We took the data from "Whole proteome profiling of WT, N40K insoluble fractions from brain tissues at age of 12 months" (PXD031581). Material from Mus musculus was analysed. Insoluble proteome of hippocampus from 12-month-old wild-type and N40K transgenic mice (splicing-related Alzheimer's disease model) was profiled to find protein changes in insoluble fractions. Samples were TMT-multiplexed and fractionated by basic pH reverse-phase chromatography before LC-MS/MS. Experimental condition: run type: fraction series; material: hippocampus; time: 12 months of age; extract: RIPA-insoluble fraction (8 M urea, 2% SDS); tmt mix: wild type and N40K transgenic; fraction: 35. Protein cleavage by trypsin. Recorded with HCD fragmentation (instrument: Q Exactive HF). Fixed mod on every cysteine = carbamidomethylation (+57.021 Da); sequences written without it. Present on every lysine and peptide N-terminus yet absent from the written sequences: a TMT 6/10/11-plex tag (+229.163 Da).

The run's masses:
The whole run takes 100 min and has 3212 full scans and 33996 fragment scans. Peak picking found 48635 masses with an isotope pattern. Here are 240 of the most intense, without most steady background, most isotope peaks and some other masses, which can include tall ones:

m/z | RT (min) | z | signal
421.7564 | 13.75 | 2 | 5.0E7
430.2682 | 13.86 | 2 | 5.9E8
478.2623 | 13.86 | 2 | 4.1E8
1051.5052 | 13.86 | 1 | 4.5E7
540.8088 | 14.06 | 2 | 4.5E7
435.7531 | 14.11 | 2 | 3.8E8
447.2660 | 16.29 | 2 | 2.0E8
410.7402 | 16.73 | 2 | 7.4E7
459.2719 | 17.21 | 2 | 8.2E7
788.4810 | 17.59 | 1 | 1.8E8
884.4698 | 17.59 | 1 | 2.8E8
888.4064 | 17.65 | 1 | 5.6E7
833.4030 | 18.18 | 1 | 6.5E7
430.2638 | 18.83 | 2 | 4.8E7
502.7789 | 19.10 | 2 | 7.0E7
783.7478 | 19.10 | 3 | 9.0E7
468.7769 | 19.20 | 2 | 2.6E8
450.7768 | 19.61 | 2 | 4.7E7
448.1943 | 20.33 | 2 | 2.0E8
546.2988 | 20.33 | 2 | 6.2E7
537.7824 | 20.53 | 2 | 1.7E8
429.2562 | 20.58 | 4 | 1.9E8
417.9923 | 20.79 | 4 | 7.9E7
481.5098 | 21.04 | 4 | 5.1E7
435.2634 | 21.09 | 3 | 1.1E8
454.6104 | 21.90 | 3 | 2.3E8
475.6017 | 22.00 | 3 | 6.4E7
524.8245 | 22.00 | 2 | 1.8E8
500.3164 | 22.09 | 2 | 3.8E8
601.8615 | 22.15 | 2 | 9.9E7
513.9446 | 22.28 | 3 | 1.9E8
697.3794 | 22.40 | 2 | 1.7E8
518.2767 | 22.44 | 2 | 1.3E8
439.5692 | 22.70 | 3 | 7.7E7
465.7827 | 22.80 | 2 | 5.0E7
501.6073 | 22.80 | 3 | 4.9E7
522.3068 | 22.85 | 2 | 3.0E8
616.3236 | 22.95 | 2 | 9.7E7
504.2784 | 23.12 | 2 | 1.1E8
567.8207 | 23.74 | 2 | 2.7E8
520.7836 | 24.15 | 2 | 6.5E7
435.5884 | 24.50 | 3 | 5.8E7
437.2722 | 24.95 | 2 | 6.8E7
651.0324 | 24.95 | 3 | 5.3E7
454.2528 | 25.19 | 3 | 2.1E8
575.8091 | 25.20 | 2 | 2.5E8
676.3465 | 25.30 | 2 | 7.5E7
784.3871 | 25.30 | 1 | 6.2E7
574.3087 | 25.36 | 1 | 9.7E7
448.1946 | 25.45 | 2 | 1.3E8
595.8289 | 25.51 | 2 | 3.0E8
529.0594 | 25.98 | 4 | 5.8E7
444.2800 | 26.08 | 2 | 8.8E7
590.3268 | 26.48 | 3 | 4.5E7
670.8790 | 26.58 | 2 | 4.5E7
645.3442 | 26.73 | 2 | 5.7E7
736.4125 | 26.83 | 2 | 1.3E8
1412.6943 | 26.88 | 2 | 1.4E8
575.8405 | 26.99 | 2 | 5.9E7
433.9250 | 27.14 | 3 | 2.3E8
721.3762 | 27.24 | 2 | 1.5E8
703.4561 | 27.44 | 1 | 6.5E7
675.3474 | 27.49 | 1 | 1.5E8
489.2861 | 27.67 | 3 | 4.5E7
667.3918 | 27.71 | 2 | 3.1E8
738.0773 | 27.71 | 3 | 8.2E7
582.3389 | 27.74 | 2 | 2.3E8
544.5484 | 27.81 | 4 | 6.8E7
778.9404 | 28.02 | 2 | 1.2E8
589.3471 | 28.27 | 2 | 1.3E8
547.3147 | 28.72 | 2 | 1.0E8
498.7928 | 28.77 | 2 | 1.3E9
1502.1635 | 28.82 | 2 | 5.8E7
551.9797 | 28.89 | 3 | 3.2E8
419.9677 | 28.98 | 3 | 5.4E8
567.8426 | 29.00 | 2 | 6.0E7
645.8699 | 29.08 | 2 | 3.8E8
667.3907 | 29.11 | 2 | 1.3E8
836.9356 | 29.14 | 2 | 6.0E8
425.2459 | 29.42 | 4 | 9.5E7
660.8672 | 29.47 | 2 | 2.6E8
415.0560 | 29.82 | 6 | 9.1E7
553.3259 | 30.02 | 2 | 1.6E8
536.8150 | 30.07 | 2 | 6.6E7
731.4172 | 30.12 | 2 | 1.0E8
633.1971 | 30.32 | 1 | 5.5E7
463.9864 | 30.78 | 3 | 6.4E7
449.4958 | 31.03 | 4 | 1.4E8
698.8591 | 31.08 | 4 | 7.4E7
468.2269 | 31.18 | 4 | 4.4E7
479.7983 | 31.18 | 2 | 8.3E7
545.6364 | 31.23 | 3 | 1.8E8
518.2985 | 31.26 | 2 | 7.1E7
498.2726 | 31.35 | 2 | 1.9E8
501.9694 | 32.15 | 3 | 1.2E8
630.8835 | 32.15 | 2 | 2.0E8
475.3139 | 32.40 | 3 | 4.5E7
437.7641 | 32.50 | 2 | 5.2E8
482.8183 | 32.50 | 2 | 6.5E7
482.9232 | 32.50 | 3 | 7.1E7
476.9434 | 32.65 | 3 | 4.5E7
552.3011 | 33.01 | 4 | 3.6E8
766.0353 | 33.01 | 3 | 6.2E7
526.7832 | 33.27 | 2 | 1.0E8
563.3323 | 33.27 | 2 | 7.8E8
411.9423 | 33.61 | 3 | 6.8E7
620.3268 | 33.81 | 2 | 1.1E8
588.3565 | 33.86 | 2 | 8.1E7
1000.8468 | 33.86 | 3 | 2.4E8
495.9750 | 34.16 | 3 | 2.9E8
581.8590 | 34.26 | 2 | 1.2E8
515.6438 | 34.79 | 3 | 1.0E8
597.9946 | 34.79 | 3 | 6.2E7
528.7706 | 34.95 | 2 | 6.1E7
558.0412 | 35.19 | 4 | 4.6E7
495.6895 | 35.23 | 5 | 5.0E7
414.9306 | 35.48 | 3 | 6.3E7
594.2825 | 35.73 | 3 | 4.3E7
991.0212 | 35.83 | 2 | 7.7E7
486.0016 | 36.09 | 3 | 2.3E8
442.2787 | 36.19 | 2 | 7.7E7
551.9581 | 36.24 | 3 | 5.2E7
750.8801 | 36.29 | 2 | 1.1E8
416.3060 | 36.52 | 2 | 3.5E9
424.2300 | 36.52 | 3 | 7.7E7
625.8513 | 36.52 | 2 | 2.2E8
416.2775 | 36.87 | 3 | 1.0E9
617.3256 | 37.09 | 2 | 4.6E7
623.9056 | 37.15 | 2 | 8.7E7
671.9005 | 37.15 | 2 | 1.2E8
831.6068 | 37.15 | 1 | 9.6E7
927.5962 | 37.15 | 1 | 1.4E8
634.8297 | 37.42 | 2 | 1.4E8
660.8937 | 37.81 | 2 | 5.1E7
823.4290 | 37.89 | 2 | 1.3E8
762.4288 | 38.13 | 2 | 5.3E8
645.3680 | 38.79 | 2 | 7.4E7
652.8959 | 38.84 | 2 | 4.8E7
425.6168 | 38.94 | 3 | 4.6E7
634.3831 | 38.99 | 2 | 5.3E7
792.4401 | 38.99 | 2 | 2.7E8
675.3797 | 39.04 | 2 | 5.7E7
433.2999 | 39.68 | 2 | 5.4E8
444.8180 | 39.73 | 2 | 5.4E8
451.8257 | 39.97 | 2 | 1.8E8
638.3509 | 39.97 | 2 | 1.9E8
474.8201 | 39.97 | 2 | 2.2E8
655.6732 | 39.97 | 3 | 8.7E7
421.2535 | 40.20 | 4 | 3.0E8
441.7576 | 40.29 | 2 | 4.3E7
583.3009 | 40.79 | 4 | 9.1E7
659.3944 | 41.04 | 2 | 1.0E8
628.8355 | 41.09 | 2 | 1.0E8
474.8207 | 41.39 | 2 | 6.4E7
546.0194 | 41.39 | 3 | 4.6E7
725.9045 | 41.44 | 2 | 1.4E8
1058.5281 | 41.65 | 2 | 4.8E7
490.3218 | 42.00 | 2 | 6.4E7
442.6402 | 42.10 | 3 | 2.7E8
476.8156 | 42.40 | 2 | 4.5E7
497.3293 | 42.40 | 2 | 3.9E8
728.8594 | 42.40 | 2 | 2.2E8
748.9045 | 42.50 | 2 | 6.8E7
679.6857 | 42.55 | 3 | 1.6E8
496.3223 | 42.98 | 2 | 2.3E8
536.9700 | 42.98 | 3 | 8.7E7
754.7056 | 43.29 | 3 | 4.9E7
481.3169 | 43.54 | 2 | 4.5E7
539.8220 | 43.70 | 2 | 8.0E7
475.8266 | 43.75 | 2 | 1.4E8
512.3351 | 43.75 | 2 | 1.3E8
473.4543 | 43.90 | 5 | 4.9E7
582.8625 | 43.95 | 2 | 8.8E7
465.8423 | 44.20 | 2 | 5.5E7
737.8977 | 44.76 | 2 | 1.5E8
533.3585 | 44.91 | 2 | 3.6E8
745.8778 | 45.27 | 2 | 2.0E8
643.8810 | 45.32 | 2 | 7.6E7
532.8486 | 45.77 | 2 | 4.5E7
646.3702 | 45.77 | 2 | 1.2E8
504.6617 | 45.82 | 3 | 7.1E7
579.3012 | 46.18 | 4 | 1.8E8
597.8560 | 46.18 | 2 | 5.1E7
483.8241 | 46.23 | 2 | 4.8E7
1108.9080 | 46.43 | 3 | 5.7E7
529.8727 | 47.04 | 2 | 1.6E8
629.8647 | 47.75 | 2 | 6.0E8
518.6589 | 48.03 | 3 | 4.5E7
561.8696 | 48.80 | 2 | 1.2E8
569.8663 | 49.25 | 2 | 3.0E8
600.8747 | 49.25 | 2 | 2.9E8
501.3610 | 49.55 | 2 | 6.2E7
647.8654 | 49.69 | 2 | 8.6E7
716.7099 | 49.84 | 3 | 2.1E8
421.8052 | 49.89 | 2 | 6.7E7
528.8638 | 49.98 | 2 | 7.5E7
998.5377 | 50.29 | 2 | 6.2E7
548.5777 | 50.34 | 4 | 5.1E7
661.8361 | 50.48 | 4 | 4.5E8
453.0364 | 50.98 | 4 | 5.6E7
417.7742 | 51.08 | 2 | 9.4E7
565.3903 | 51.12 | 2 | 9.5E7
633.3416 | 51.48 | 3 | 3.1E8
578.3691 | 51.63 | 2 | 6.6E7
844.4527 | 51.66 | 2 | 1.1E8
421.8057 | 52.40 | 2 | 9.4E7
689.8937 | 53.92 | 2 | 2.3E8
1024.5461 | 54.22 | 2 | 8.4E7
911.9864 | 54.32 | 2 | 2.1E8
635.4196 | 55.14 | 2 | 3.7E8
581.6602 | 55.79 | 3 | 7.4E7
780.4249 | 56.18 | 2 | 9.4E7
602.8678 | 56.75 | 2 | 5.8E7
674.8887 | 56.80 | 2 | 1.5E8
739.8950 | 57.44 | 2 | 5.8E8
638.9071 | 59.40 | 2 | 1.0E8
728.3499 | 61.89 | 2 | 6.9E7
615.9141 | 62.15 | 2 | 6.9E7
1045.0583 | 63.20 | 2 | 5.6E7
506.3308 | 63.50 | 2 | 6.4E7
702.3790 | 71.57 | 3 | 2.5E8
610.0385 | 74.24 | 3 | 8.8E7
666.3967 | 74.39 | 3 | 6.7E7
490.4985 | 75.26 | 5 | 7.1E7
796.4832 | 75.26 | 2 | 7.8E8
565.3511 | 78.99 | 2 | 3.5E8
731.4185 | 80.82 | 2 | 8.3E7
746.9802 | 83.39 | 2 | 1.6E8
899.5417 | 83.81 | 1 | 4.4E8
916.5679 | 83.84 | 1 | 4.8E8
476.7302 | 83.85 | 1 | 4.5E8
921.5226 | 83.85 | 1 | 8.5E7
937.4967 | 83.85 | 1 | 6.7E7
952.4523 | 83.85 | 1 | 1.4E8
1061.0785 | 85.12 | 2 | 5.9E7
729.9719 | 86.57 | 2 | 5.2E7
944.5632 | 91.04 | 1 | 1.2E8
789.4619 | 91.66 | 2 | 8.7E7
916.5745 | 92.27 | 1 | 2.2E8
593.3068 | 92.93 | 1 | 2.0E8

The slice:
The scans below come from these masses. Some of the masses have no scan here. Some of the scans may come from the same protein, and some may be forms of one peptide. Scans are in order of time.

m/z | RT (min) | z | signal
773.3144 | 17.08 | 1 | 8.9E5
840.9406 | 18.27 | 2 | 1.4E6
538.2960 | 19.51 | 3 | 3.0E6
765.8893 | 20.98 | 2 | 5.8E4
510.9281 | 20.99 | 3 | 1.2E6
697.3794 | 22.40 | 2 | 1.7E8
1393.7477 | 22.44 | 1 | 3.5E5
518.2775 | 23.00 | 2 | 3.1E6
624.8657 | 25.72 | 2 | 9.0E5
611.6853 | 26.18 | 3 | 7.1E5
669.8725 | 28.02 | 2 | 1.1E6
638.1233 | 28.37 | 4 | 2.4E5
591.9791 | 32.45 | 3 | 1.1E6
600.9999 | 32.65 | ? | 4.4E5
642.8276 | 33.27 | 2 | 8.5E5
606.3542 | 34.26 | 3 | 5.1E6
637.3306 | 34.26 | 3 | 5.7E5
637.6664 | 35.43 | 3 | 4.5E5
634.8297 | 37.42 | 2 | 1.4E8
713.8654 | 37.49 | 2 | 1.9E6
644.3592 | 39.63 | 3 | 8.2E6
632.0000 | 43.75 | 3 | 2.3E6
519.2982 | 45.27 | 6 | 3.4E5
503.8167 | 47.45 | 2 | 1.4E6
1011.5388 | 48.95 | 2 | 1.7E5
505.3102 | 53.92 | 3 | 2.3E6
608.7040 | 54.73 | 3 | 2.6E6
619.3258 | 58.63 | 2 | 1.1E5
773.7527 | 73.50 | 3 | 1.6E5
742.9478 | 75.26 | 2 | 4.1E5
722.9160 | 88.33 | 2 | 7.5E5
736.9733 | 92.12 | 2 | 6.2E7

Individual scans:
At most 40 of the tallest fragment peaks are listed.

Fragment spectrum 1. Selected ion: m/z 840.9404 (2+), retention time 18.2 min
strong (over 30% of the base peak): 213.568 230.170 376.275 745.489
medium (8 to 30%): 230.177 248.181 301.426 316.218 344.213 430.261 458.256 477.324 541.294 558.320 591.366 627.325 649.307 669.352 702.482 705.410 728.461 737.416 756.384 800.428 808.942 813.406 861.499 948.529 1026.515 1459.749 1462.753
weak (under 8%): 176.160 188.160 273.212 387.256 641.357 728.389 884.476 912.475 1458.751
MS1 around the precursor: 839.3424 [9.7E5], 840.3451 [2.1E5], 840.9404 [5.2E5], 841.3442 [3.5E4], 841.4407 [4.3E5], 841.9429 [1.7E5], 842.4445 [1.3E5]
Fragment ions:
ion	m/z
y1 +K	376.275
y2 +T	477.324
y3 +N	591.366
y4 +N	705.410
y6 +GV	861.499
y7 +S	948.529
b1 +N	344.213
b2 +N	458.256
b3-CH4SO	541.294
b4-CH4SO	669.352
b5-CH4SO	756.384
b6-CH4SO	813.406
b7-CH4SO	912.475
b8-CH4SO	1026.515
a1	316.218
a2	430.261
precursor-CH4SO(2+)	808.942
cleaved tag	230.170
Suggested sequence: NNM[Oxidation]QSGVNNTK
Estimated confidence: 0.99
Source protein: NADH dehydrogenase [ubiquinone] iron-sulfur protein 4, mitochondrial (Ndufs4, Q9CXZ1)

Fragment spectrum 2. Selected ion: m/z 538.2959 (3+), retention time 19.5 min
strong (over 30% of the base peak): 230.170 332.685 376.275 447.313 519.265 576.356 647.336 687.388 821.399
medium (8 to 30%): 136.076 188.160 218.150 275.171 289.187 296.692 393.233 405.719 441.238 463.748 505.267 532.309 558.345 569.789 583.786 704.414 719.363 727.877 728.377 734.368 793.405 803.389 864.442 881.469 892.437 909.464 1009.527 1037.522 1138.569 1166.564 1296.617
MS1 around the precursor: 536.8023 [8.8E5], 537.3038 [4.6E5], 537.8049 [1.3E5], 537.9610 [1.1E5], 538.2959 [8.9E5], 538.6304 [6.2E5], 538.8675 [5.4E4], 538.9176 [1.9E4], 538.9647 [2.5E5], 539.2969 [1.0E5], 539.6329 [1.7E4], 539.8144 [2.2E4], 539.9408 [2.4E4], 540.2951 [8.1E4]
Fragment ions:
ion	m/z
y1 +K	376.275
y2 +A	447.313
y3 +E	576.356
y4 +Q	704.414
b1 +Y	393.233
b2(2+) +R	275.171
b3(2+) +D	332.685
b6 +SSA	909.464
b7 +Q	1037.522
b7(2+)	519.265
b8 +E	1166.564
b8(2+)	583.786
y3-H2O	558.345
y4-NH3	687.388
b2-NH3	532.309
b3-NH3	647.336
b4-NH3	734.368
b5-NH3	821.399
b6-NH3	892.437
a6	881.469
a7	1009.527
a8	1138.569
immonium Y	136.076
cleaved tag	230.170
Suggested sequence: YRDSSAQEAK
Estimated confidence: 0.99
Source protein: Capping protein inhibiting regulator of actin like (Cracdl, E9Q3M9)

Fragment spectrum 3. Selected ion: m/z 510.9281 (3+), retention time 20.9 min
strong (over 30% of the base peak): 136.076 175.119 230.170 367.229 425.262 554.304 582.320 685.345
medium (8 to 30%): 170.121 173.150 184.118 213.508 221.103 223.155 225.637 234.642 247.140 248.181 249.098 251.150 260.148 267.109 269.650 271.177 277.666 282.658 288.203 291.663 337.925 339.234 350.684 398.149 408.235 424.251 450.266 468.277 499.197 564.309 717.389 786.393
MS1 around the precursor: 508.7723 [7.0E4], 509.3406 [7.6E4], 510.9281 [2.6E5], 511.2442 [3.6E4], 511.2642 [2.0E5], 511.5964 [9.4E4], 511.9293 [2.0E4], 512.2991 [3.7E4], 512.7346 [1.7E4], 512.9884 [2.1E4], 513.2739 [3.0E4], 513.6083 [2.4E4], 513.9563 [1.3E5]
Fragment ions:
ion	m/z
y1 +R	175.119
y2 +I	288.203
y3 +H	425.262
y4 +E	554.304
y5 +M	685.345
y6 +T	786.393
b1 +H	367.229
b1(2+)	184.118
b2 +T	468.277
b2(2+)	234.642
b3 +N	582.320
b3(2+)	291.663
y2-NH3	271.177
y3-NH3	408.235
b2-H2O	450.266
b2-H2O(2+)	225.637
b3-H2O	564.309
b3-H2O(2+)	282.658
a1	339.234
internal HI-CO	223.155
internal EH-H2O	249.098
internal HI	251.150
internal EH	267.109
internal MEH	398.149
internal TMEH	499.197
immonium Y	136.076
cleaved tag	230.170
Suggested sequence: HTNYTMEHIR
Estimated confidence: 0.50
Other contenders: HTNYTMEHLR (prob. 0.50)
Mass alone cannot separate the I and L versions.
Source protein: Alpha-actinin-2 (Actn2, Q9JI91) (or a close relative)

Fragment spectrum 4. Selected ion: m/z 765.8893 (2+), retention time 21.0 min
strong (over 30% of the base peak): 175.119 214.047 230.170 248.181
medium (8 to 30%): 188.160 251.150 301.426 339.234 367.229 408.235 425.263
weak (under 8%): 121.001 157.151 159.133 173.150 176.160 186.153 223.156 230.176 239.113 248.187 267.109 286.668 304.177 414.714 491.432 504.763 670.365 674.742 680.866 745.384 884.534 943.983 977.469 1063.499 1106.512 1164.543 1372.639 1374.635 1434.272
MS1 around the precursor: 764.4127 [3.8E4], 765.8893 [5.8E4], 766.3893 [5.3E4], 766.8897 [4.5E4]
Fragment ions:
ion	m/z
y1 +R	175.119
y3 +HI	425.263
y8	1063.499
y9 +T	1164.543
b1 +H	367.229
b4 +TNY	745.384
b6 +TM	977.469
b7 +E	1106.512
y3-NH3	408.235
b5-H2O(2+)	414.714
a1	339.234
cleaved tag	230.170
Suggested sequence: HTNYTMEHIR
Estimated confidence: 0.50
Other contenders: HTNYTMEHLR (prob. 0.50)
Mass alone cannot separate the I and L versions.
Source protein: Alpha-actinin-2 (Actn2, Q9JI91) (or a close relative)

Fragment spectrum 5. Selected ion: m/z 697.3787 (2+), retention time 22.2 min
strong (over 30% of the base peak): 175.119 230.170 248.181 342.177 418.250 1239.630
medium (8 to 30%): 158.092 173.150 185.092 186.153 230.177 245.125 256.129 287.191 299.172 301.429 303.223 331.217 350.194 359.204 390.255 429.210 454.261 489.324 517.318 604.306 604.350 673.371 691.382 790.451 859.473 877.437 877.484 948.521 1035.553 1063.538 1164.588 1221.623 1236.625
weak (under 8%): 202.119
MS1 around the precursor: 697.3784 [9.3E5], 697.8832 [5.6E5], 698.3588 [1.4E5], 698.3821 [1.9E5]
Fragment ions:
ion	m/z
y1 +R	175.119
y3 +PS	359.204
y6 +SAS	604.306
y9 +SSV	877.437
y11 +SV	1063.538
b1 +T	331.217
b2 +S	418.250
b3 +V	517.318
b4 +S	604.350
b5 +S	691.382
b6 +V	790.451
b7 +S	877.484
b8 +A	948.521
b9 +S	1035.553
y1-NH3	158.092
y2-NH3	245.125
y3-NH3	342.177
y4-NH3	429.210
b5-H2O	673.371
b7-H2O	859.473
a1	303.223
a2	390.255
a3	489.324
internal SP	185.092
internal ASP	256.129
cleaved tag	230.170
Suggested sequence: TSVSSVSASPSR
Estimated confidence: 0.99
Source protein: Neurofilament heavy polypeptide (Nefh, P19246)

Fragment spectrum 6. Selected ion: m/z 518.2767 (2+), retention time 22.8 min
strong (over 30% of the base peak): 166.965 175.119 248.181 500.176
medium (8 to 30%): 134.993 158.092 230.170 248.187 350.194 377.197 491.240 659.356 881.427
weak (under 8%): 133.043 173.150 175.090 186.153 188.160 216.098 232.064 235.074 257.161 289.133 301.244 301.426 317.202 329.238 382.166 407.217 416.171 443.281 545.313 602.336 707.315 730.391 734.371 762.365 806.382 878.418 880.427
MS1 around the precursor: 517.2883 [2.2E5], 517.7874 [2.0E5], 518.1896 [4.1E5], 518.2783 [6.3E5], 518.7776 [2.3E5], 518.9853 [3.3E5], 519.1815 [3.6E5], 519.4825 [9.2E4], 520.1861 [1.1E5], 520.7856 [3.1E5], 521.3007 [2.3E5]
Fragment ions:
ion	m/z
y1 +R	175.119
y3 +AM	377.197
y6 +NTD	707.315
b1 +V	329.238
b2 +N	443.281
b4 +TD	659.356
b5 +A	730.391
y1-NH3	158.092
y2-NH3	289.133
a1	301.244
cleaved tag	230.170
Suggested sequence: VNTDAMR
Estimated confidence: 0.98
Source protein: Neurofilament heavy polypeptide (Nefh, P19246)

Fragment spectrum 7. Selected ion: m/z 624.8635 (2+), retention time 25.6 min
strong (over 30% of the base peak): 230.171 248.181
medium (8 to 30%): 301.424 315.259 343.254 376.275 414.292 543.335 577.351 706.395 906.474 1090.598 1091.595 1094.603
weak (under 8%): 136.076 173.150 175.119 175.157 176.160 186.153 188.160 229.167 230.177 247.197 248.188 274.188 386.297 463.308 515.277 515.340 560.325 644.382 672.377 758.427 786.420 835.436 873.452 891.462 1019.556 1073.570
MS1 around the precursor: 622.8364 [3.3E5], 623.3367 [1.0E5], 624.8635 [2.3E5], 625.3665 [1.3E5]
Fragment ions:
ion	m/z
y1 +K	376.275
y2 +S	463.308
y3 +N	577.351
y4 +E	706.395
y5 +E	835.436
y6 +A	906.474
b1 +L	343.254
b2 +A	414.292
b3 +E	543.335
b4 +E	672.377
b5 +N	786.420
b6 +S	873.452
y3-NH3	560.325
a1	315.259
a2	386.297
a3	515.340
a4	644.382
a5	758.427
cleaved tag	230.171
Suggested sequence: LAEENSK
Estimated confidence: 0.99
Source protein: Rab effector MyRIP (Myrip, Q8K3I4)

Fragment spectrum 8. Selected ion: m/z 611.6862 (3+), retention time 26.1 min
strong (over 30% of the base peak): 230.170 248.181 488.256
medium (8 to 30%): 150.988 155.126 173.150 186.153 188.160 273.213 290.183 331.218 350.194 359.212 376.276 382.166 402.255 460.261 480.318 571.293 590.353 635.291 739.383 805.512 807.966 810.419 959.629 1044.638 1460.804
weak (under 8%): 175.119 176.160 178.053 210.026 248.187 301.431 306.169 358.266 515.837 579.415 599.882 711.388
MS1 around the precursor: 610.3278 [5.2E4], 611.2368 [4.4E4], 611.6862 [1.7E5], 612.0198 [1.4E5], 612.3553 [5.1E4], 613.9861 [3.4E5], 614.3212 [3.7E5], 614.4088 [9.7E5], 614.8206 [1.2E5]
Fragment ions:
ion	m/z
y1 +K	376.276
y4 +PEK	959.629
y4(2+)	480.318
y5(2+) +A	515.837
y7(2+) +PA	599.882
b1 +E	359.212
b2 +E	488.256
b3 +M[Oxidation]	635.291
y1-H2O	358.266
b3-CH4SO	571.293
b5-CH4SO	739.383
b6-CH4SO	810.419
a1	331.218
a2	460.261
precursor-CH4SO(3+)	590.353
cleaved tag	230.170
Suggested sequence: EEM[Oxidation]PAAPEKK
Estimated confidence: 0.99
Source protein: Neurofilament heavy polypeptide (Nefh, P19246)

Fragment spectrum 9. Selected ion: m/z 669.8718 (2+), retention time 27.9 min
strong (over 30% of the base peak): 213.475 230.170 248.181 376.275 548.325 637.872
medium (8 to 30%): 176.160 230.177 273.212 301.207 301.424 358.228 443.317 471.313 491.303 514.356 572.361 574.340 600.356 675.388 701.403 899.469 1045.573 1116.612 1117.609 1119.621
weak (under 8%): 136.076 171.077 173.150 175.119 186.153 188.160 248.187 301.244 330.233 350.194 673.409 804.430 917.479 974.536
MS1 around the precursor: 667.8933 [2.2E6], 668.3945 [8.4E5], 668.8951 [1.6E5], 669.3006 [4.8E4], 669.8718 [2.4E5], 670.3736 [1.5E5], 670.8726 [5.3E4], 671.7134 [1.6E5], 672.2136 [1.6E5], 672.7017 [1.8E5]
Fragment ions:
ion	m/z
y1 +K	376.275
y2 +D	491.303
b1 +A	301.207
b2 +G	358.228
b3 +L	471.313
b4 +E	600.356
b5 +T	701.403
y3-CH4SO	574.340
y4-CH4SO	675.388
y5-CH4SO	804.430
y7-CH4SO	974.536
b7-CH4SO	899.469
a1	273.212
a2	330.233
a3	443.317
a4	572.361
a5	673.409
precursor-CH4SO(2+)	637.872
cleaved tag	230.170
Suggested sequence: AGLETM[Oxidation]DK
Estimated confidence: 0.99
Source protein: Fatty-acid amide hydrolase 1 (Faah, O08914)

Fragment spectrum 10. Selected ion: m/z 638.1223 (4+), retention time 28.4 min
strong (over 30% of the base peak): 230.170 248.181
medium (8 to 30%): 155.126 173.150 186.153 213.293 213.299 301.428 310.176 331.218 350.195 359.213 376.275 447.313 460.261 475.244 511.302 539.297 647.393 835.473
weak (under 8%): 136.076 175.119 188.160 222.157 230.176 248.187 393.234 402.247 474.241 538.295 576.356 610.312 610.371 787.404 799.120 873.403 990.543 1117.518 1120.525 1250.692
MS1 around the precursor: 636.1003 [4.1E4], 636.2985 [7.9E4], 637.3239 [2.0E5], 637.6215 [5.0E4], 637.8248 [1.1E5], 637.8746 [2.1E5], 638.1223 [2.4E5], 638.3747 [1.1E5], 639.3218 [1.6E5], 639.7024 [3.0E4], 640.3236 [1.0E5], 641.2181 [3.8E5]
Fragment ions:
ion	m/z
y1 +K	376.275
y2 +A	447.313
y3 +E	576.356
y4 +A	647.393
y6 +ST	835.473
b1 +E	359.213
b2 +T	460.261
b5 +PTE	787.404
b3-H2O	539.297
a1	331.218
cleaved tag	230.170
Suggested sequence: ETPTEKPKDSTAEAK via the M+1 peak
Estimated confidence: 0.99
Source protein: Neurofilament heavy polypeptide (Nefh, P19246)

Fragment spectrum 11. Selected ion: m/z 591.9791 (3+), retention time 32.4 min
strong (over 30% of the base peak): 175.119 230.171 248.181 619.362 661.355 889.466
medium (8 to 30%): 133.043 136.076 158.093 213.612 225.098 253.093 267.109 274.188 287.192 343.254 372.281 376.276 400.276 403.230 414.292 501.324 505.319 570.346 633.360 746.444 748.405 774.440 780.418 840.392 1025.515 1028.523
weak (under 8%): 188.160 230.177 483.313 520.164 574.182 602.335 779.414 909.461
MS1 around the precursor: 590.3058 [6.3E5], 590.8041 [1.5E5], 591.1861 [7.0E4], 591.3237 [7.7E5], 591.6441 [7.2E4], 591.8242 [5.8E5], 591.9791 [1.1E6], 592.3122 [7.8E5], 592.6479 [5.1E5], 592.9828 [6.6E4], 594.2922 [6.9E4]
Fragment ions:
ion	m/z
y1 +K	376.276
y2 +E	505.319
y3 +N	619.362
y4 +E	748.405
b1 +G	287.192
b2 +I	400.276
b3 +T	501.324
b4 +C	661.355
b5 +L	774.440
b6 +D	889.466
y3-NH3	602.335
b3-H2O	483.313
a2	372.281
a4	633.360
a5	746.444
internal DH-CO	225.098
internal DH	253.093
internal HE	267.109
immonium C(cam)	133.043
cleaved tag	230.171
Suggested sequence: GITCLDHENEK
Estimated confidence: 0.99
Source protein: Probable E3 ubiquitin-protein ligase MID2 (Mid2, Q9QUS6)

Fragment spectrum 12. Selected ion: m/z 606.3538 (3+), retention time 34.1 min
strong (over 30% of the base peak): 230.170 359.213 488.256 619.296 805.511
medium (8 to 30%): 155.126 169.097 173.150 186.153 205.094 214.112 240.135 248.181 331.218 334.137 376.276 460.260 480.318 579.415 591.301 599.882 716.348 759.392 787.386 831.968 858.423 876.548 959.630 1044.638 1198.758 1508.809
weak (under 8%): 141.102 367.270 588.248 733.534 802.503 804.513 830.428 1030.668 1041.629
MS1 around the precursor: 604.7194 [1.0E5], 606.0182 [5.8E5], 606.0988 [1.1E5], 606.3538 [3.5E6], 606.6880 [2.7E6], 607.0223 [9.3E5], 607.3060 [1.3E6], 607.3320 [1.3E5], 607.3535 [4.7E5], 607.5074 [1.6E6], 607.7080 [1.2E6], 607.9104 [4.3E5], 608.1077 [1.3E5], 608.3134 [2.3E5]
Against scan 8, this peptide measures about 16.00 Da lighter. Recurring here: scan 8's b1, b2, y1, y4, y4(2+) and y7(2+). Shifted by that mass: scan 8's b3 to 619.296.
Fragment ions:
ion	m/z
y1 +K	376.276
y2 +K	733.534
y2(2+)	367.270
y4 +PE	959.630
y4(2+)	480.318
y5 +A	1030.668
y7 +PA	1198.758
y7(2+)	599.882
b1 +E	359.213
b2 +E	488.256
b3 +M	619.296
b4 +P	716.348
b5 +A	787.386
b6 +A	858.423
a1	331.218
a2	460.260
a3	591.301
a5	759.392
a6	830.428
internal PA-CO	141.102
internal PA	169.097
internal PAA	240.135
cleaved tag	230.170
Suggested sequence: EEMPAAPEKK
Estimated confidence: 0.99
Source protein: Neurofilament heavy polypeptide (Nefh, P19246)

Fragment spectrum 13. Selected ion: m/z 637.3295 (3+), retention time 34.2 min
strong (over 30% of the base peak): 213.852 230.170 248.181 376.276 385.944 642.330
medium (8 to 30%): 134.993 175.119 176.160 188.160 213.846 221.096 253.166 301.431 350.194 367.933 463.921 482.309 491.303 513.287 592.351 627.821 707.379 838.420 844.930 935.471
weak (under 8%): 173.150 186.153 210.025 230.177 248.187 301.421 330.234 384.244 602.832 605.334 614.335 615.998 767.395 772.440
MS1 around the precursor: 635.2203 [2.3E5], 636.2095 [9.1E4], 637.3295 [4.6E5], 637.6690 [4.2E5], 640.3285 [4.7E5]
Fragment ions:
ion	m/z
y1 +K	376.276
y2 +D	491.303
y3 +T	592.351
y4 +D	707.379
y5 +M	838.420
y6 +P	935.471
y8(2+) +LR	602.832
y11(2+) +AEE	767.395
b2-CH4SO	384.244
b3-CH4SO	513.287
b4-CH4SO	642.330
precursor-CH4SO(3+)	615.998
cleaved tag	230.170
Suggested sequence: M[Oxidation]AEELRPMDTDK
Estimated confidence: 0.99
Source protein: Protein O-GlcNAcase (Oga, Q9EQQ9)

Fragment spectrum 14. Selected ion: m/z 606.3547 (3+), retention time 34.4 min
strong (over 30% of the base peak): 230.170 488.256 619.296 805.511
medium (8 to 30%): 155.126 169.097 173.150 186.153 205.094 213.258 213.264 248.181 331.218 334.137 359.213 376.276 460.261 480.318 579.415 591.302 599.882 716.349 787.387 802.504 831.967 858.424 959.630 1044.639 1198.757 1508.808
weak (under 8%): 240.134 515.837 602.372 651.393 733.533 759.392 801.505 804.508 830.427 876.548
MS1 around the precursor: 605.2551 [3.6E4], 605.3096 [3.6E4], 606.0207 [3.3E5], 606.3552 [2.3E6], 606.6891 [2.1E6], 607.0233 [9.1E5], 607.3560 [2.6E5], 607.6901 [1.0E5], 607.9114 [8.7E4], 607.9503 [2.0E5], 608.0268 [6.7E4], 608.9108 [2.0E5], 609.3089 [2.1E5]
The same precursor as scan 12 and at about the same time. The peaks in common include that scan's b5, b6, y1, y2, y4, y4(2+), y7 and y7(2+).
Fragment ions:
ion	m/z
y1 +K	376.276
y2 +K	733.533
y4 +PE	959.630
y4(2+)	480.318
y5(2+) +A	515.837
y7 +PA	1198.757
y7(2+)	599.882
b1 +E	359.213
b2 +E	488.256
b3 +M	619.296
b4 +P	716.349
b5 +A	787.387
b6 +A	858.424
a1	331.218
a2	460.261
a3	591.302
a5	759.392
a6	830.427
internal PA	169.097
internal PAA	240.134
cleaved tag	230.170
Suggested sequence: EEMPAAPEKK
Estimated confidence: 0.99
Source protein: Neurofilament heavy polypeptide (Nefh, P19246)

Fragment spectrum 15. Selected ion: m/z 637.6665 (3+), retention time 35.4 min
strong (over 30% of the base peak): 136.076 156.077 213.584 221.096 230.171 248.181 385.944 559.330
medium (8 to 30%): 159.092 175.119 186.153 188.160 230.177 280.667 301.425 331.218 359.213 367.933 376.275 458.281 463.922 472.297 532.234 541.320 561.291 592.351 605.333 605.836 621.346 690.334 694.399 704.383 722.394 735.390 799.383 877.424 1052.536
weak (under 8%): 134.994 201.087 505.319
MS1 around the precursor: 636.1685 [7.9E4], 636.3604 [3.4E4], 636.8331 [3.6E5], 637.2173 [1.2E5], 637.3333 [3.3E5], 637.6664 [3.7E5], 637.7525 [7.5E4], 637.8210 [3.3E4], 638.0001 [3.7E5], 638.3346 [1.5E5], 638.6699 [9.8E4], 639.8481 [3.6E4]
Fragment ions:
ion	m/z
y1 +K	376.275
y3 +TD	592.351
b3 +MAE	561.291
b4 +E	690.334
cleaved tag	230.171
Suggested sequence: MAEELRPM[Oxidation]DTDK via the M+1 peak
Estimated confidence: 0.50
Other contenders: MAEELRP[Oxidation]MDTDK via the M+1 peak (prob. 0.10); something else (prob. 0.40)
Localization is not certain.
Source protein: Protein O-GlcNAcase (Oga, Q9EQQ9), if the peptide is right

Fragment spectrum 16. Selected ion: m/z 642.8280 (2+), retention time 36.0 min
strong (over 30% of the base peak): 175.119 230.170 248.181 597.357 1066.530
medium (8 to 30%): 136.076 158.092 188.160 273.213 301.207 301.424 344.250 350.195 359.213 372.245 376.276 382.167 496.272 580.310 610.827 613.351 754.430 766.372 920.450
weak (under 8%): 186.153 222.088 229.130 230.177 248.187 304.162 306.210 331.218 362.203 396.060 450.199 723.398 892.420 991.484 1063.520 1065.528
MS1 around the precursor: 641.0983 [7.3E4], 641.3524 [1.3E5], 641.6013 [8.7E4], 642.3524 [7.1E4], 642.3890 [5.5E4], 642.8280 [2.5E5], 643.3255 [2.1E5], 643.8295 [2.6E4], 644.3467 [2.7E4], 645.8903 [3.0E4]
Fragment ions:
ion	m/z
y1 +R	175.119
y2 +E	304.162
y4 +LY	580.310
y6 +GE	766.372
b1 +A	301.207
b2 +A	372.245
y1-NH3	158.092
y3-NH3	450.199
y8-CH4SO	920.450
b6-CH4SO	754.430
a1	273.213
a2	344.250
precursor-CH4SO(2+)	610.827
immonium Y	136.076
cleaved tag	230.170
Suggested sequence: AAM[Oxidation]GELYER
Estimated confidence: 0.99
Source protein: Neurofilament heavy polypeptide (Nefh, P19246)

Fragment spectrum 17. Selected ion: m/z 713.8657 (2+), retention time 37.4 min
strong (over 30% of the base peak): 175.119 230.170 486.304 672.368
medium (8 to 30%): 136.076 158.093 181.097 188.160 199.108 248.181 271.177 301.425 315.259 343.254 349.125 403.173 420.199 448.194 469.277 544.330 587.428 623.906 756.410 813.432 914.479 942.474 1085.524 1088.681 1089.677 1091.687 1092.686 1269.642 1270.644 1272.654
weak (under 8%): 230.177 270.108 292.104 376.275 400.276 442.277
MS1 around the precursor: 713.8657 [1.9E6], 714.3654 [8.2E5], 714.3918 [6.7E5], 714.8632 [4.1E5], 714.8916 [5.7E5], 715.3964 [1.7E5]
Fragment ions: nothing assigned
Suggested sequence: unassigned
Some peaks fit a peptide that may have been co-isolated: LGSGPDGEPTIR, 2+, precursor 714.39. Ions: y1 175.119, b2 400.276, y4 486.304, b4 544.330, y6 672.368, b6 756.410, b7 813.432, b8 942.474, y11 1085.524

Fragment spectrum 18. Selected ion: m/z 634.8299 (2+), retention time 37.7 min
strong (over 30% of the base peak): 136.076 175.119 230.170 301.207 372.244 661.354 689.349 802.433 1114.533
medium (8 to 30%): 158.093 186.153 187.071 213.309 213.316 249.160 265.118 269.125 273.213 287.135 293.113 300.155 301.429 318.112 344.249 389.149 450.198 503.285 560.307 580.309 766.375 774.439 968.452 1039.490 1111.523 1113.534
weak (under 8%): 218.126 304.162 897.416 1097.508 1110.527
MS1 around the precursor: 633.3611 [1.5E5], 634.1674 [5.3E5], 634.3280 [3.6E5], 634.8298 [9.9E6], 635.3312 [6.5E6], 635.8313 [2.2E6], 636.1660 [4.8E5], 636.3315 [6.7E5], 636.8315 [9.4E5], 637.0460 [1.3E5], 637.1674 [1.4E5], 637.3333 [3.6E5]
Against scan 16, this peptide measures about 16.00 Da lighter. Shared peaks include scan 16's b1, b2, y1, y2, y4 and y6.
Fragment ions:
ion	m/z
y1 +R	175.119
y2 +E	304.162
y4 +LY	580.309
y6 +GE	766.375
y7 +M	897.416
y8 +A	968.452
b1 +A	301.207
b2 +A	372.244
b3 +M	503.285
b4 +G	560.307
b5 +E	689.349
b6 +L	802.433
y1-NH3	158.093
y2-NH3	287.135
y3-NH3	450.198
a1	273.213
a2	344.249
a5	661.354
a6	774.439
internal GE	187.071
internal YE-CO	265.118
internal YE	293.113
internal GEL	300.155
internal MGE	318.112
internal AMGE	389.149
immonium Y	136.076
cleaved tag	230.170
Suggested sequence: AAMGELYER
Estimated confidence: 0.99
Source protein: Neurofilament heavy polypeptide (Nefh, P19246)

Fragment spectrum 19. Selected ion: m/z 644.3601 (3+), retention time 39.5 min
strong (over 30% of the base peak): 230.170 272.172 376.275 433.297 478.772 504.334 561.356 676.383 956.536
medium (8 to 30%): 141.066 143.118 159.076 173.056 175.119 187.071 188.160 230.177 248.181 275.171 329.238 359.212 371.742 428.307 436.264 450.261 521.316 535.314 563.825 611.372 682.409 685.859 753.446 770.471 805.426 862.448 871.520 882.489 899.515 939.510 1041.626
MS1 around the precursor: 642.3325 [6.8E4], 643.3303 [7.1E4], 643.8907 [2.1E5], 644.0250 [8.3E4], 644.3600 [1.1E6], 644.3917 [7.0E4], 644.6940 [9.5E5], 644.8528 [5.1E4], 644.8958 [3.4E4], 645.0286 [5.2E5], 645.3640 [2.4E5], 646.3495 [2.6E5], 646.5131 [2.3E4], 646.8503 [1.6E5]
Fragment ions:
ion	m/z
y1 +K	376.275
y2 +G	433.297
y3 +A	504.334
y4 +G	561.356
y5 +D	676.383
y6 +E	805.426
y7 +G	862.448
b5	770.471
b6 +E	899.515
b6(2+)	450.261
b7 +G	956.536
b7(2+)	478.772
b8(2+) +L	535.314
b9(2+) +G	563.825
b11(2+) +ED	685.859
b3-NH3	611.372
b4-NH3	682.409
b5-NH3	753.446
b6-NH3	882.489
b7-NH3	939.510
a6	871.520
internal EG-CO	159.076
internal DG	173.056
internal EG	187.071
cleaved tag	230.170
Suggested sequence: LREAAEGLGEDGAGK
Estimated confidence: 0.99
Source protein: Capping protein inhibiting regulator of actin like (Cracdl, E9Q3M9)

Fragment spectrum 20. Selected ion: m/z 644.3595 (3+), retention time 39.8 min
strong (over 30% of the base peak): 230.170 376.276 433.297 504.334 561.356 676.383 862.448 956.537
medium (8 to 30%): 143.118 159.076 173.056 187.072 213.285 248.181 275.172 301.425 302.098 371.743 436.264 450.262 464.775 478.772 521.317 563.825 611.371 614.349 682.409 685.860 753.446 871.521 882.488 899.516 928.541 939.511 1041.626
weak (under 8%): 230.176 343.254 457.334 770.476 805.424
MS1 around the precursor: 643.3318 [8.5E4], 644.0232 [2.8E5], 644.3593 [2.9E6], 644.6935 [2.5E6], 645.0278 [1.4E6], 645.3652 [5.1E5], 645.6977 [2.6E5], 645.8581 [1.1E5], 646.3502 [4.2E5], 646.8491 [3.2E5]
The same precursor as scan 19 and at about the same time. The peaks in common include that scan's b11(2+), y1, y2, y3, y4, y5, y6 and y7.
Fragment ions:
ion	m/z
y1 +K	376.276
y2 +G	433.297
y3 +A	504.334
y4 +G	561.356
y5 +D	676.383
y6 +E	805.424
y7 +G	862.448
b1 +L	343.254
b5	770.476
b6 +E	899.516
b6(2+)	450.262
b7 +G	956.537
b7(2+)	478.772
b9(2+) +LG	563.825
b11(2+) +ED	685.860
b3-NH3	611.371
b4-NH3	682.409
b5-NH3	753.446
b6-NH3	882.488
b7-NH3	939.511
a6	871.521
a7	928.541
internal EG-CO	159.076
internal DG	173.056
internal EG	187.072
internal GED	302.098
cleaved tag	230.170
Suggested sequence: LREAAEGLGEDGAGK
Estimated confidence: 0.99
Source protein: Capping protein inhibiting regulator of actin like (Cracdl, E9Q3M9)

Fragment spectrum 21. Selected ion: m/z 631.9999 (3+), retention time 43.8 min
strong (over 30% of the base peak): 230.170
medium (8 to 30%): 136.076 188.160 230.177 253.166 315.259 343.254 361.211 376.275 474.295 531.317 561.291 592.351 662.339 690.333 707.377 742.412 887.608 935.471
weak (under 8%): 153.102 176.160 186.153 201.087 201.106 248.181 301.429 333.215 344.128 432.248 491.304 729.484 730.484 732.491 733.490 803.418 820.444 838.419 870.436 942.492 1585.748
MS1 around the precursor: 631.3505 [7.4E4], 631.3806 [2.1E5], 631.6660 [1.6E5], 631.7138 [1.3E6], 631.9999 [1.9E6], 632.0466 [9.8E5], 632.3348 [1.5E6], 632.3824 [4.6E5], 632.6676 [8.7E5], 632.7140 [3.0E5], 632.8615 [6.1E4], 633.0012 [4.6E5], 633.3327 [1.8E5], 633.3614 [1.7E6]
Relative to scan 13, this peptide measures about 15.99 Da lighter. Recurring here: that scan's y1, y2, y3, y4, y5 and y6.
Fragment ions:
ion	m/z
y1 +K	376.275
y2 +D	491.304
y3 +T	592.351
y4 +D	707.377
y5 +M	838.419
y6 +P	935.471
b1 +M	361.211
b2 +A	432.248
b3 +E	561.291
b4 +E	690.333
b5 +L	803.418
b6-NH3	942.492
a1	333.215
a4	662.339
internal PMD	344.128
cleaved tag	230.170
Suggested sequence: MAEELRPMDTDK
Estimated confidence: 0.99
Source protein: Protein O-GlcNAcase (Oga, Q9EQQ9)

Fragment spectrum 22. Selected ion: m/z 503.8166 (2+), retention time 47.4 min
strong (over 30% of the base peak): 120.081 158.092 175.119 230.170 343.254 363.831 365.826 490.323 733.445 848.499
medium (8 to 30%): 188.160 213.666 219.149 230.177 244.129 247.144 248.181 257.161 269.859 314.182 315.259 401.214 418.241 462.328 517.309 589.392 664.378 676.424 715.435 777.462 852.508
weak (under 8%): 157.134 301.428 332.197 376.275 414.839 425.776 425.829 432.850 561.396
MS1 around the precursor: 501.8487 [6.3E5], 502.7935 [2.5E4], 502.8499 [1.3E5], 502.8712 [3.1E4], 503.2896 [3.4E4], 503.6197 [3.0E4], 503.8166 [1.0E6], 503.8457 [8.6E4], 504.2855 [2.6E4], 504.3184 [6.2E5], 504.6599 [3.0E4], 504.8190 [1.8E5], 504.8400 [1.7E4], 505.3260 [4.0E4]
Fragment ions:
ion	m/z
y1 +R	175.119
y4 +SGV	418.241
y5 +V	517.309
y6 +F	664.378
b1 +L	343.254
b2 +F	490.323
b3 +V	589.392
b4 +S	676.424
b5 +G	733.445
y1-NH3	158.092
y2-NH3	257.161
y3-NH3	314.182
y4-NH3	401.214
b5-H2O	715.435
a1	315.259
a2	462.328
a3	561.396
internal FV-CO	219.149
internal VSG	244.129
internal FV	247.144
immonium F	120.081
cleaved tag	230.170
Suggested sequence: LFVSGVR
Estimated confidence: 0.99
Source protein: Arf-GAP with coiled-coil, ANK repeat and PH domain-containing protein (Acap3, Q6NXL5)

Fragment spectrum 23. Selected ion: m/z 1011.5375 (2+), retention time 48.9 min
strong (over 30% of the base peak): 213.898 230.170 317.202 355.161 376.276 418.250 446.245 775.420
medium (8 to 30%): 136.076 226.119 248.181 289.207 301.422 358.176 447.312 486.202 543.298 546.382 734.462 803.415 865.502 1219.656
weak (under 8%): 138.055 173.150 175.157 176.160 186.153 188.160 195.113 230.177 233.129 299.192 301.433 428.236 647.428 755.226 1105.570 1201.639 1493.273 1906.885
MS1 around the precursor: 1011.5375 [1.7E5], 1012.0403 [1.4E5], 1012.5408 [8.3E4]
Fragment ions:
ion	m/z
y1 +K	376.276
y2 +A	447.312
y3 +V	546.382
y4 +T	647.428
y5 +S	734.462
y6 +M	865.502
y9 +PQE	1219.656
b1 +S	317.202
b2 +E	446.245
b3 +P	543.298
b5 +PY	803.415
y8-NH3	1105.570
y9-H2O	1201.639
b2-H2O	428.236
a1	289.207
a2	418.250
a5	775.420
internal PP	195.113
internal PQ	226.119
internal PQE	355.161
internal PPY	358.176
internal PQEM	486.202
immonium Y	136.076
cleaved tag	230.170
Suggested sequence: SEPPYPQEMSTVAK
Estimated confidence: 0.99
Source protein: Ribosomal protein S6 kinase alpha-5 (Rps6ka5, Q8C050)

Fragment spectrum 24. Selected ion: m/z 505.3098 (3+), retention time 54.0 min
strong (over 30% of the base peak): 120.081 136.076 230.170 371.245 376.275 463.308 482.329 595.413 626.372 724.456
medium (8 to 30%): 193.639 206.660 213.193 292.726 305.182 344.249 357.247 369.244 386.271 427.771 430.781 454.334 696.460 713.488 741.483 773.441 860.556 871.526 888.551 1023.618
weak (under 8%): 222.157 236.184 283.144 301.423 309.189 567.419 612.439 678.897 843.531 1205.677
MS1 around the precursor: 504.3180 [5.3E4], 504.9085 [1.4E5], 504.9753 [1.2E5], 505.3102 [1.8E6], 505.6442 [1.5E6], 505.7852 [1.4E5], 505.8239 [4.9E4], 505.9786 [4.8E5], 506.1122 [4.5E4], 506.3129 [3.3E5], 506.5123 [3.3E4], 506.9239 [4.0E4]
Fragment ions:
ion	m/z
y1 +K	376.275
y2 +S	463.308
y3 +Y	626.372
y4 +F	773.441
b1 +R	386.271
b1(2+)	193.639
b3 +IL	612.439
b4 +E	741.483
b4(2+)	371.245
b5 +F	888.551
b2-NH3	482.329
b3-NH3	595.413
b4-NH3	724.456
b5-NH3	871.526
a4	713.488
a5	860.556
immonium F	120.081
immonium Y	136.076
cleaved tag	230.170
Suggested sequence: RILEFYSK
Estimated confidence: 0.99
Source protein: Protein O-GlcNAcase (Oga, Q9EQQ9)

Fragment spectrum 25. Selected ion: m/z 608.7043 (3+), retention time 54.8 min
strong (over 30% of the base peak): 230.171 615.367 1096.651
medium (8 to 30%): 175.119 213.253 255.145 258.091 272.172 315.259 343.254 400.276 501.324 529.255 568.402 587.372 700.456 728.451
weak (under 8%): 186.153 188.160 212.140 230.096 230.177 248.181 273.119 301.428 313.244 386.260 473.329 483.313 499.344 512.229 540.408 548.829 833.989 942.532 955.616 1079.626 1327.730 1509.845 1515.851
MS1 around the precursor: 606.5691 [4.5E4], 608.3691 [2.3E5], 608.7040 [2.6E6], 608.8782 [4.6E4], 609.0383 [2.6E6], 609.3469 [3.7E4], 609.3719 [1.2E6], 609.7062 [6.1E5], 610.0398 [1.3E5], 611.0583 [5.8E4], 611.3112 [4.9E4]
Fragment ions:
ion	m/z
y1 +R	175.119
y2 +P	272.172
y4 +PC	529.255
y7 +PLK	1096.651
y7(2+)	548.829
b1 +I	343.254
b2 +G	400.276
b3 +T	501.324
b4 +N	615.367
b5 +L	728.451
y2-NH3	255.145
y4-NH3	512.229
y7-NH3	1079.626
b3-H2O	483.313
a1	315.259
a3	473.329
a4	587.372
a5	700.456
internal PC-CO	230.096
internal PC	258.091
internal GTN	273.119
internal PLK	568.402
cleaved tag	230.171
Suggested sequence: IGTNLPLKPCPR
Estimated confidence: 0.99
Source protein: Mitochondrial fission regulator 1-like (Mtfr1l, Q9CWE0)

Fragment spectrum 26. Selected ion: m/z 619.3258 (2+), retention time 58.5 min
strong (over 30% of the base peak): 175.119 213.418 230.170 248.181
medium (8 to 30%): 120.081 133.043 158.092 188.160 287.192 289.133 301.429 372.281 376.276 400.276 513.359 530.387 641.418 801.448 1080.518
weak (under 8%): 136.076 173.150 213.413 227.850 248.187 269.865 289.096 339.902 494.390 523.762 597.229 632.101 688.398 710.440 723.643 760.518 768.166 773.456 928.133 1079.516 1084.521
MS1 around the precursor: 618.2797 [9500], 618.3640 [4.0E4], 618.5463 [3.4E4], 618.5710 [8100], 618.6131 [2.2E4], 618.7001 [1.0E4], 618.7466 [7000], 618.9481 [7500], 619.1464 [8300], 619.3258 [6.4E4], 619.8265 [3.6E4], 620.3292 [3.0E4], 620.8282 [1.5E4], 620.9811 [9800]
Fragment ions:
ion	m/z
y1 +R	175.119
y4 +CMM	597.229
b1 +G	287.192
b2 +L	400.276
b3 +L	513.359
b4 +Q	641.418
b5 +C	801.448
y1-NH3	158.092
y2-NH3	289.133
a2	372.281
a5	773.456
immonium C(cam)	133.043
cleaved tag	230.170
Suggested sequence: GLLQCMMR
Estimated confidence: 0.99
Source protein: Phosphorylase b kinase regulatory subunit alpha, liver isoform (Phka2, Q8BWJ3)

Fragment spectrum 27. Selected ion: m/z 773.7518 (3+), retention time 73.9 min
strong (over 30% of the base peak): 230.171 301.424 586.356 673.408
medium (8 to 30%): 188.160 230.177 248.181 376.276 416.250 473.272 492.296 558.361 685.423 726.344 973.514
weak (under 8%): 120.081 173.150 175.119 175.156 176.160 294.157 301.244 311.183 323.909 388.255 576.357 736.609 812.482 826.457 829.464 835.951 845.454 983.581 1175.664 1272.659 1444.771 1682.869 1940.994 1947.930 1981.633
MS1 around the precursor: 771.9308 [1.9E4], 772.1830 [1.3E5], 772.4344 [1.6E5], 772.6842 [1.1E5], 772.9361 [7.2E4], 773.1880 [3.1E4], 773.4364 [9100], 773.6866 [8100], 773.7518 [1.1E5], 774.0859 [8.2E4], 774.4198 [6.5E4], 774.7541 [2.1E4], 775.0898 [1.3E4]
Fragment ions:
ion	m/z
y1 +K	376.276
y3 +AE	576.357
y4 +P	673.408
b1 +W	416.250
b2 +G	473.272
b3 +L	586.356
b4 +V	685.423
b5 +C	845.454
b7 +AG	973.514
b10 +LAD	1272.659
y5-NH3	812.482
y7-CH4SO	983.581
a1	388.255
a3	558.361
cleaved tag	230.171
Suggested sequence: WGLVCAGLADM[Oxidation]ARPAEK
Estimated confidence: 0.99
Source protein: Mitochondrial pyruvate carrier 2 (Mpc2, Q9D023)

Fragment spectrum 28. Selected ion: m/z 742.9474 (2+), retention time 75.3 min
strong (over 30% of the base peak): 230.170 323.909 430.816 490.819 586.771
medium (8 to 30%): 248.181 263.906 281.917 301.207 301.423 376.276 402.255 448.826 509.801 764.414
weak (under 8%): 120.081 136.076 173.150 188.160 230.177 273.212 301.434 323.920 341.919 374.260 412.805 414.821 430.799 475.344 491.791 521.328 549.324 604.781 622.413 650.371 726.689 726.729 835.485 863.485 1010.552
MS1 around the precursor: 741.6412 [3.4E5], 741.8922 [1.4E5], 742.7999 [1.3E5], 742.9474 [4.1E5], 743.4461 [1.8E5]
Fragment ions:
ion	m/z
y1 +K	376.276
y2 +V	475.344
y3 +F	622.413
b1 +A	301.207
b2 +T	402.255
b3 +F	549.324
b4 +T	650.371
b5 +N	764.414
b6 +V	863.485
b7 +F	1010.552
a1	273.212
a2	374.260
a3	521.328
a6	835.485
immonium F	120.081
cleaved tag	230.170
Suggested sequence: ATFTNVFVK
Estimated confidence: 0.99
Source protein: Polyadenylate-binding protein 5 (Pabpc5, Q8C7D3)

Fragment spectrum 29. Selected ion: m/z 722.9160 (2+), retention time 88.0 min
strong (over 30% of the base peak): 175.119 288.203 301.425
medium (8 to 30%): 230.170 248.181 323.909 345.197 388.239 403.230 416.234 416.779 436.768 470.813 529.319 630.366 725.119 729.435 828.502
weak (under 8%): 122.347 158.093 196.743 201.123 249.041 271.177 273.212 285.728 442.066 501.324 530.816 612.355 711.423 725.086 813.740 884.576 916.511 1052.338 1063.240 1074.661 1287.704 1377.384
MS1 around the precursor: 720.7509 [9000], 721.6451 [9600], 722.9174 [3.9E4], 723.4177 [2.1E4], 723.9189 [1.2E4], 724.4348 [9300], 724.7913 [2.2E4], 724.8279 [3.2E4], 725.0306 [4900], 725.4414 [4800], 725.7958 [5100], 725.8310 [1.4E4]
Fragment ions:
ion	m/z
y1 +R	175.119
y2 +L	288.203
y3 +D	403.230
y8	916.511
b1 +D	345.197
b2 +A	416.234
b3 +L	529.319
b4 +T	630.366
b5 +V	729.435
b6 +V	828.502
y1-NH3	158.093
y2-NH3	271.177
b4-H2O	612.355
b5-H2O	711.423
a2	388.239
a3	501.324
internal TV	201.123
cleaved tag	230.170
Suggested sequence: DALTVVVDDLR
Estimated confidence: 0.99
Source protein: Arf-GAP with coiled-coil, ANK repeat and PH domain-containing protein (Acap3, Q6NXL5)

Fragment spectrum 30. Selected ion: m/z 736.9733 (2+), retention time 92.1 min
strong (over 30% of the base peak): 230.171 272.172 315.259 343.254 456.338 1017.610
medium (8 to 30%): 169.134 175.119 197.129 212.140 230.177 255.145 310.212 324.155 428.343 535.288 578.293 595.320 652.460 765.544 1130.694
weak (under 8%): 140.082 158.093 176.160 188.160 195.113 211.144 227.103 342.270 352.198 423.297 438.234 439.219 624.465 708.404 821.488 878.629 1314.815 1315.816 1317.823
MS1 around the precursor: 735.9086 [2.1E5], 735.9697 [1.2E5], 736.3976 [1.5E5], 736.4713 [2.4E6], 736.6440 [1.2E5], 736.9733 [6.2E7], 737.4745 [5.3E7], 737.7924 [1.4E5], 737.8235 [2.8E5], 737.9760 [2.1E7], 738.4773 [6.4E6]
Fragment ions:
ion	m/z
y1 +R	175.119
y2 +P	272.172
y5 +PPE	595.320
y6 +L	708.404
y7 +I	821.488
y9 +PV	1017.610
y10 +I	1130.694
b1 +L	343.254
b2 +I	456.338
b4 +PV	652.460
b5 +I	765.544
b6 +L	878.629
y1-NH3	158.093
y2-NH3	255.145
y5-NH3	578.293
a1	315.259
a2	428.343
a4	624.465
internal PV-CO	169.134
internal PP	195.113
internal PV	197.129
internal IP	211.144
internal PE	227.103
internal IPV	310.212
internal PPE	324.155
internal IPVI	423.297
cleaved tag	230.171
Suggested sequence: LIPVILPPEPR
Estimated confidence: 0.99
Source protein: Capping protein inhibiting regulator of actin like (Cracdl, E9Q3M9)

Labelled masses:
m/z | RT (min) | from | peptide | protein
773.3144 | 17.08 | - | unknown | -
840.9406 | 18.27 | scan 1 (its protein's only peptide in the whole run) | NNM[Oxidation]QSGVNNTK | Ndufs4 (rests on one peptide)
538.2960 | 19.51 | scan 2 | YRDSSAQEAK | Cracdl
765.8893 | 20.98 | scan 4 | HTNYTMEHIR (I or L uncertain) | Actn2 (or a close relative)
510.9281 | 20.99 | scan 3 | HTNYTMEHIR (I or L uncertain) | Actn2 (or a close relative)
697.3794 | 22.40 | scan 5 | TSVSSVSASPSR | Nefh
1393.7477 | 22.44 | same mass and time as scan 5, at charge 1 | TSVSSVSASPSR | Nefh
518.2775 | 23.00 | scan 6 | VNTDAMR | Nefh
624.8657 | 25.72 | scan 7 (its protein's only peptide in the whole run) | LAEENSK | Myrip (rests on one peptide)
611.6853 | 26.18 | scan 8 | EEM[Oxidation]PAAPEKK | Nefh
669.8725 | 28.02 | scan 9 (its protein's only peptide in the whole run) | AGLETM[Oxidation]DK | Faah (rests on one peptide)
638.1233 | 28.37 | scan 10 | ETPTEKPKDSTAEAK via the M+1 peak | Nefh
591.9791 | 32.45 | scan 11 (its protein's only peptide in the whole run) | GITCLDHENEK | Mid2 (rests on one peptide)
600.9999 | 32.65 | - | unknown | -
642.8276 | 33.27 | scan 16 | AAM[Oxidation]GELYER | Nefh
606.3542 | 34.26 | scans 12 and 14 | EEMPAAPEKK | Nefh
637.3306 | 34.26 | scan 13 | M[Oxidation]AEELRPMDTDK | Oga
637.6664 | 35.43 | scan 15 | MAEELRPM[Oxidation]DTDK via the M+1 peak (only a guess) | Oga, if the peptide is right
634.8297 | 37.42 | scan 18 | AAMGELYER | Nefh
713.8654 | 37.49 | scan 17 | unknown | -
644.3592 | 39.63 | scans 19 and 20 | LREAAEGLGEDGAGK | Cracdl
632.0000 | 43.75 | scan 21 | MAEELRPMDTDK | Oga
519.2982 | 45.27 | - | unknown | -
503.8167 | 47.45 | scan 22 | LFVSGVR | Acap3
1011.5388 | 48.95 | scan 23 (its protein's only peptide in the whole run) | SEPPYPQEMSTVAK | Rps6ka5 (rests on one peptide)
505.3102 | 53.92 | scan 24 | RILEFYSK | Oga
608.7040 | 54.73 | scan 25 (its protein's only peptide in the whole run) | IGTNLPLKPCPR | Mtfr1l (rests on one peptide)
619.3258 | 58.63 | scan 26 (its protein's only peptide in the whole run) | GLLQCMMR | Phka2 (rests on one peptide)
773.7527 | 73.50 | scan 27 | WGLVCAGLADM[Oxidation]ARPAEK | Mpc2
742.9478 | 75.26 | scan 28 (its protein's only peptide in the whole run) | ATFTNVFVK | Pabpc5 (rests on one peptide)
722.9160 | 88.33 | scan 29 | DALTVVVDDLR | Acap3
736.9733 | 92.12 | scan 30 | LIPVILPPEPR | Cracdl

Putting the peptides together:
- Scans 2, 19, 20 and 30: 3 peptides of Capping protein inhibiting regulator of actin like (Cracdl, E9Q3M9). These scans cover residues 11-25, 903-912 and 999-1009 of its 1175 residues.
- Scans 5, 6, 8, 10, 12, 14, 16 and 18: 5 peptides of Neurofilament heavy polypeptide (Nefh, P19246). These scans cover residues 53-64, 138-146, 304-310, 938-952 and 1012-1021 of its 1090 residues.
- Scans 13, 21 and 24: 2 peptides of Protein O-GlcNAcase (Oga, Q9EQQ9). These scans cover residues 492-503 and 886-893 of its 916 residues. Scan 15 may belong here too.
- Scans 22 and 29: 2 peptides of Arf-GAP with coiled-coil, ANK repeat and PH domain-containing protein (Acap3, Q6NXL5). These scans cover residues 56-62 and 306-316 of its 833 residues.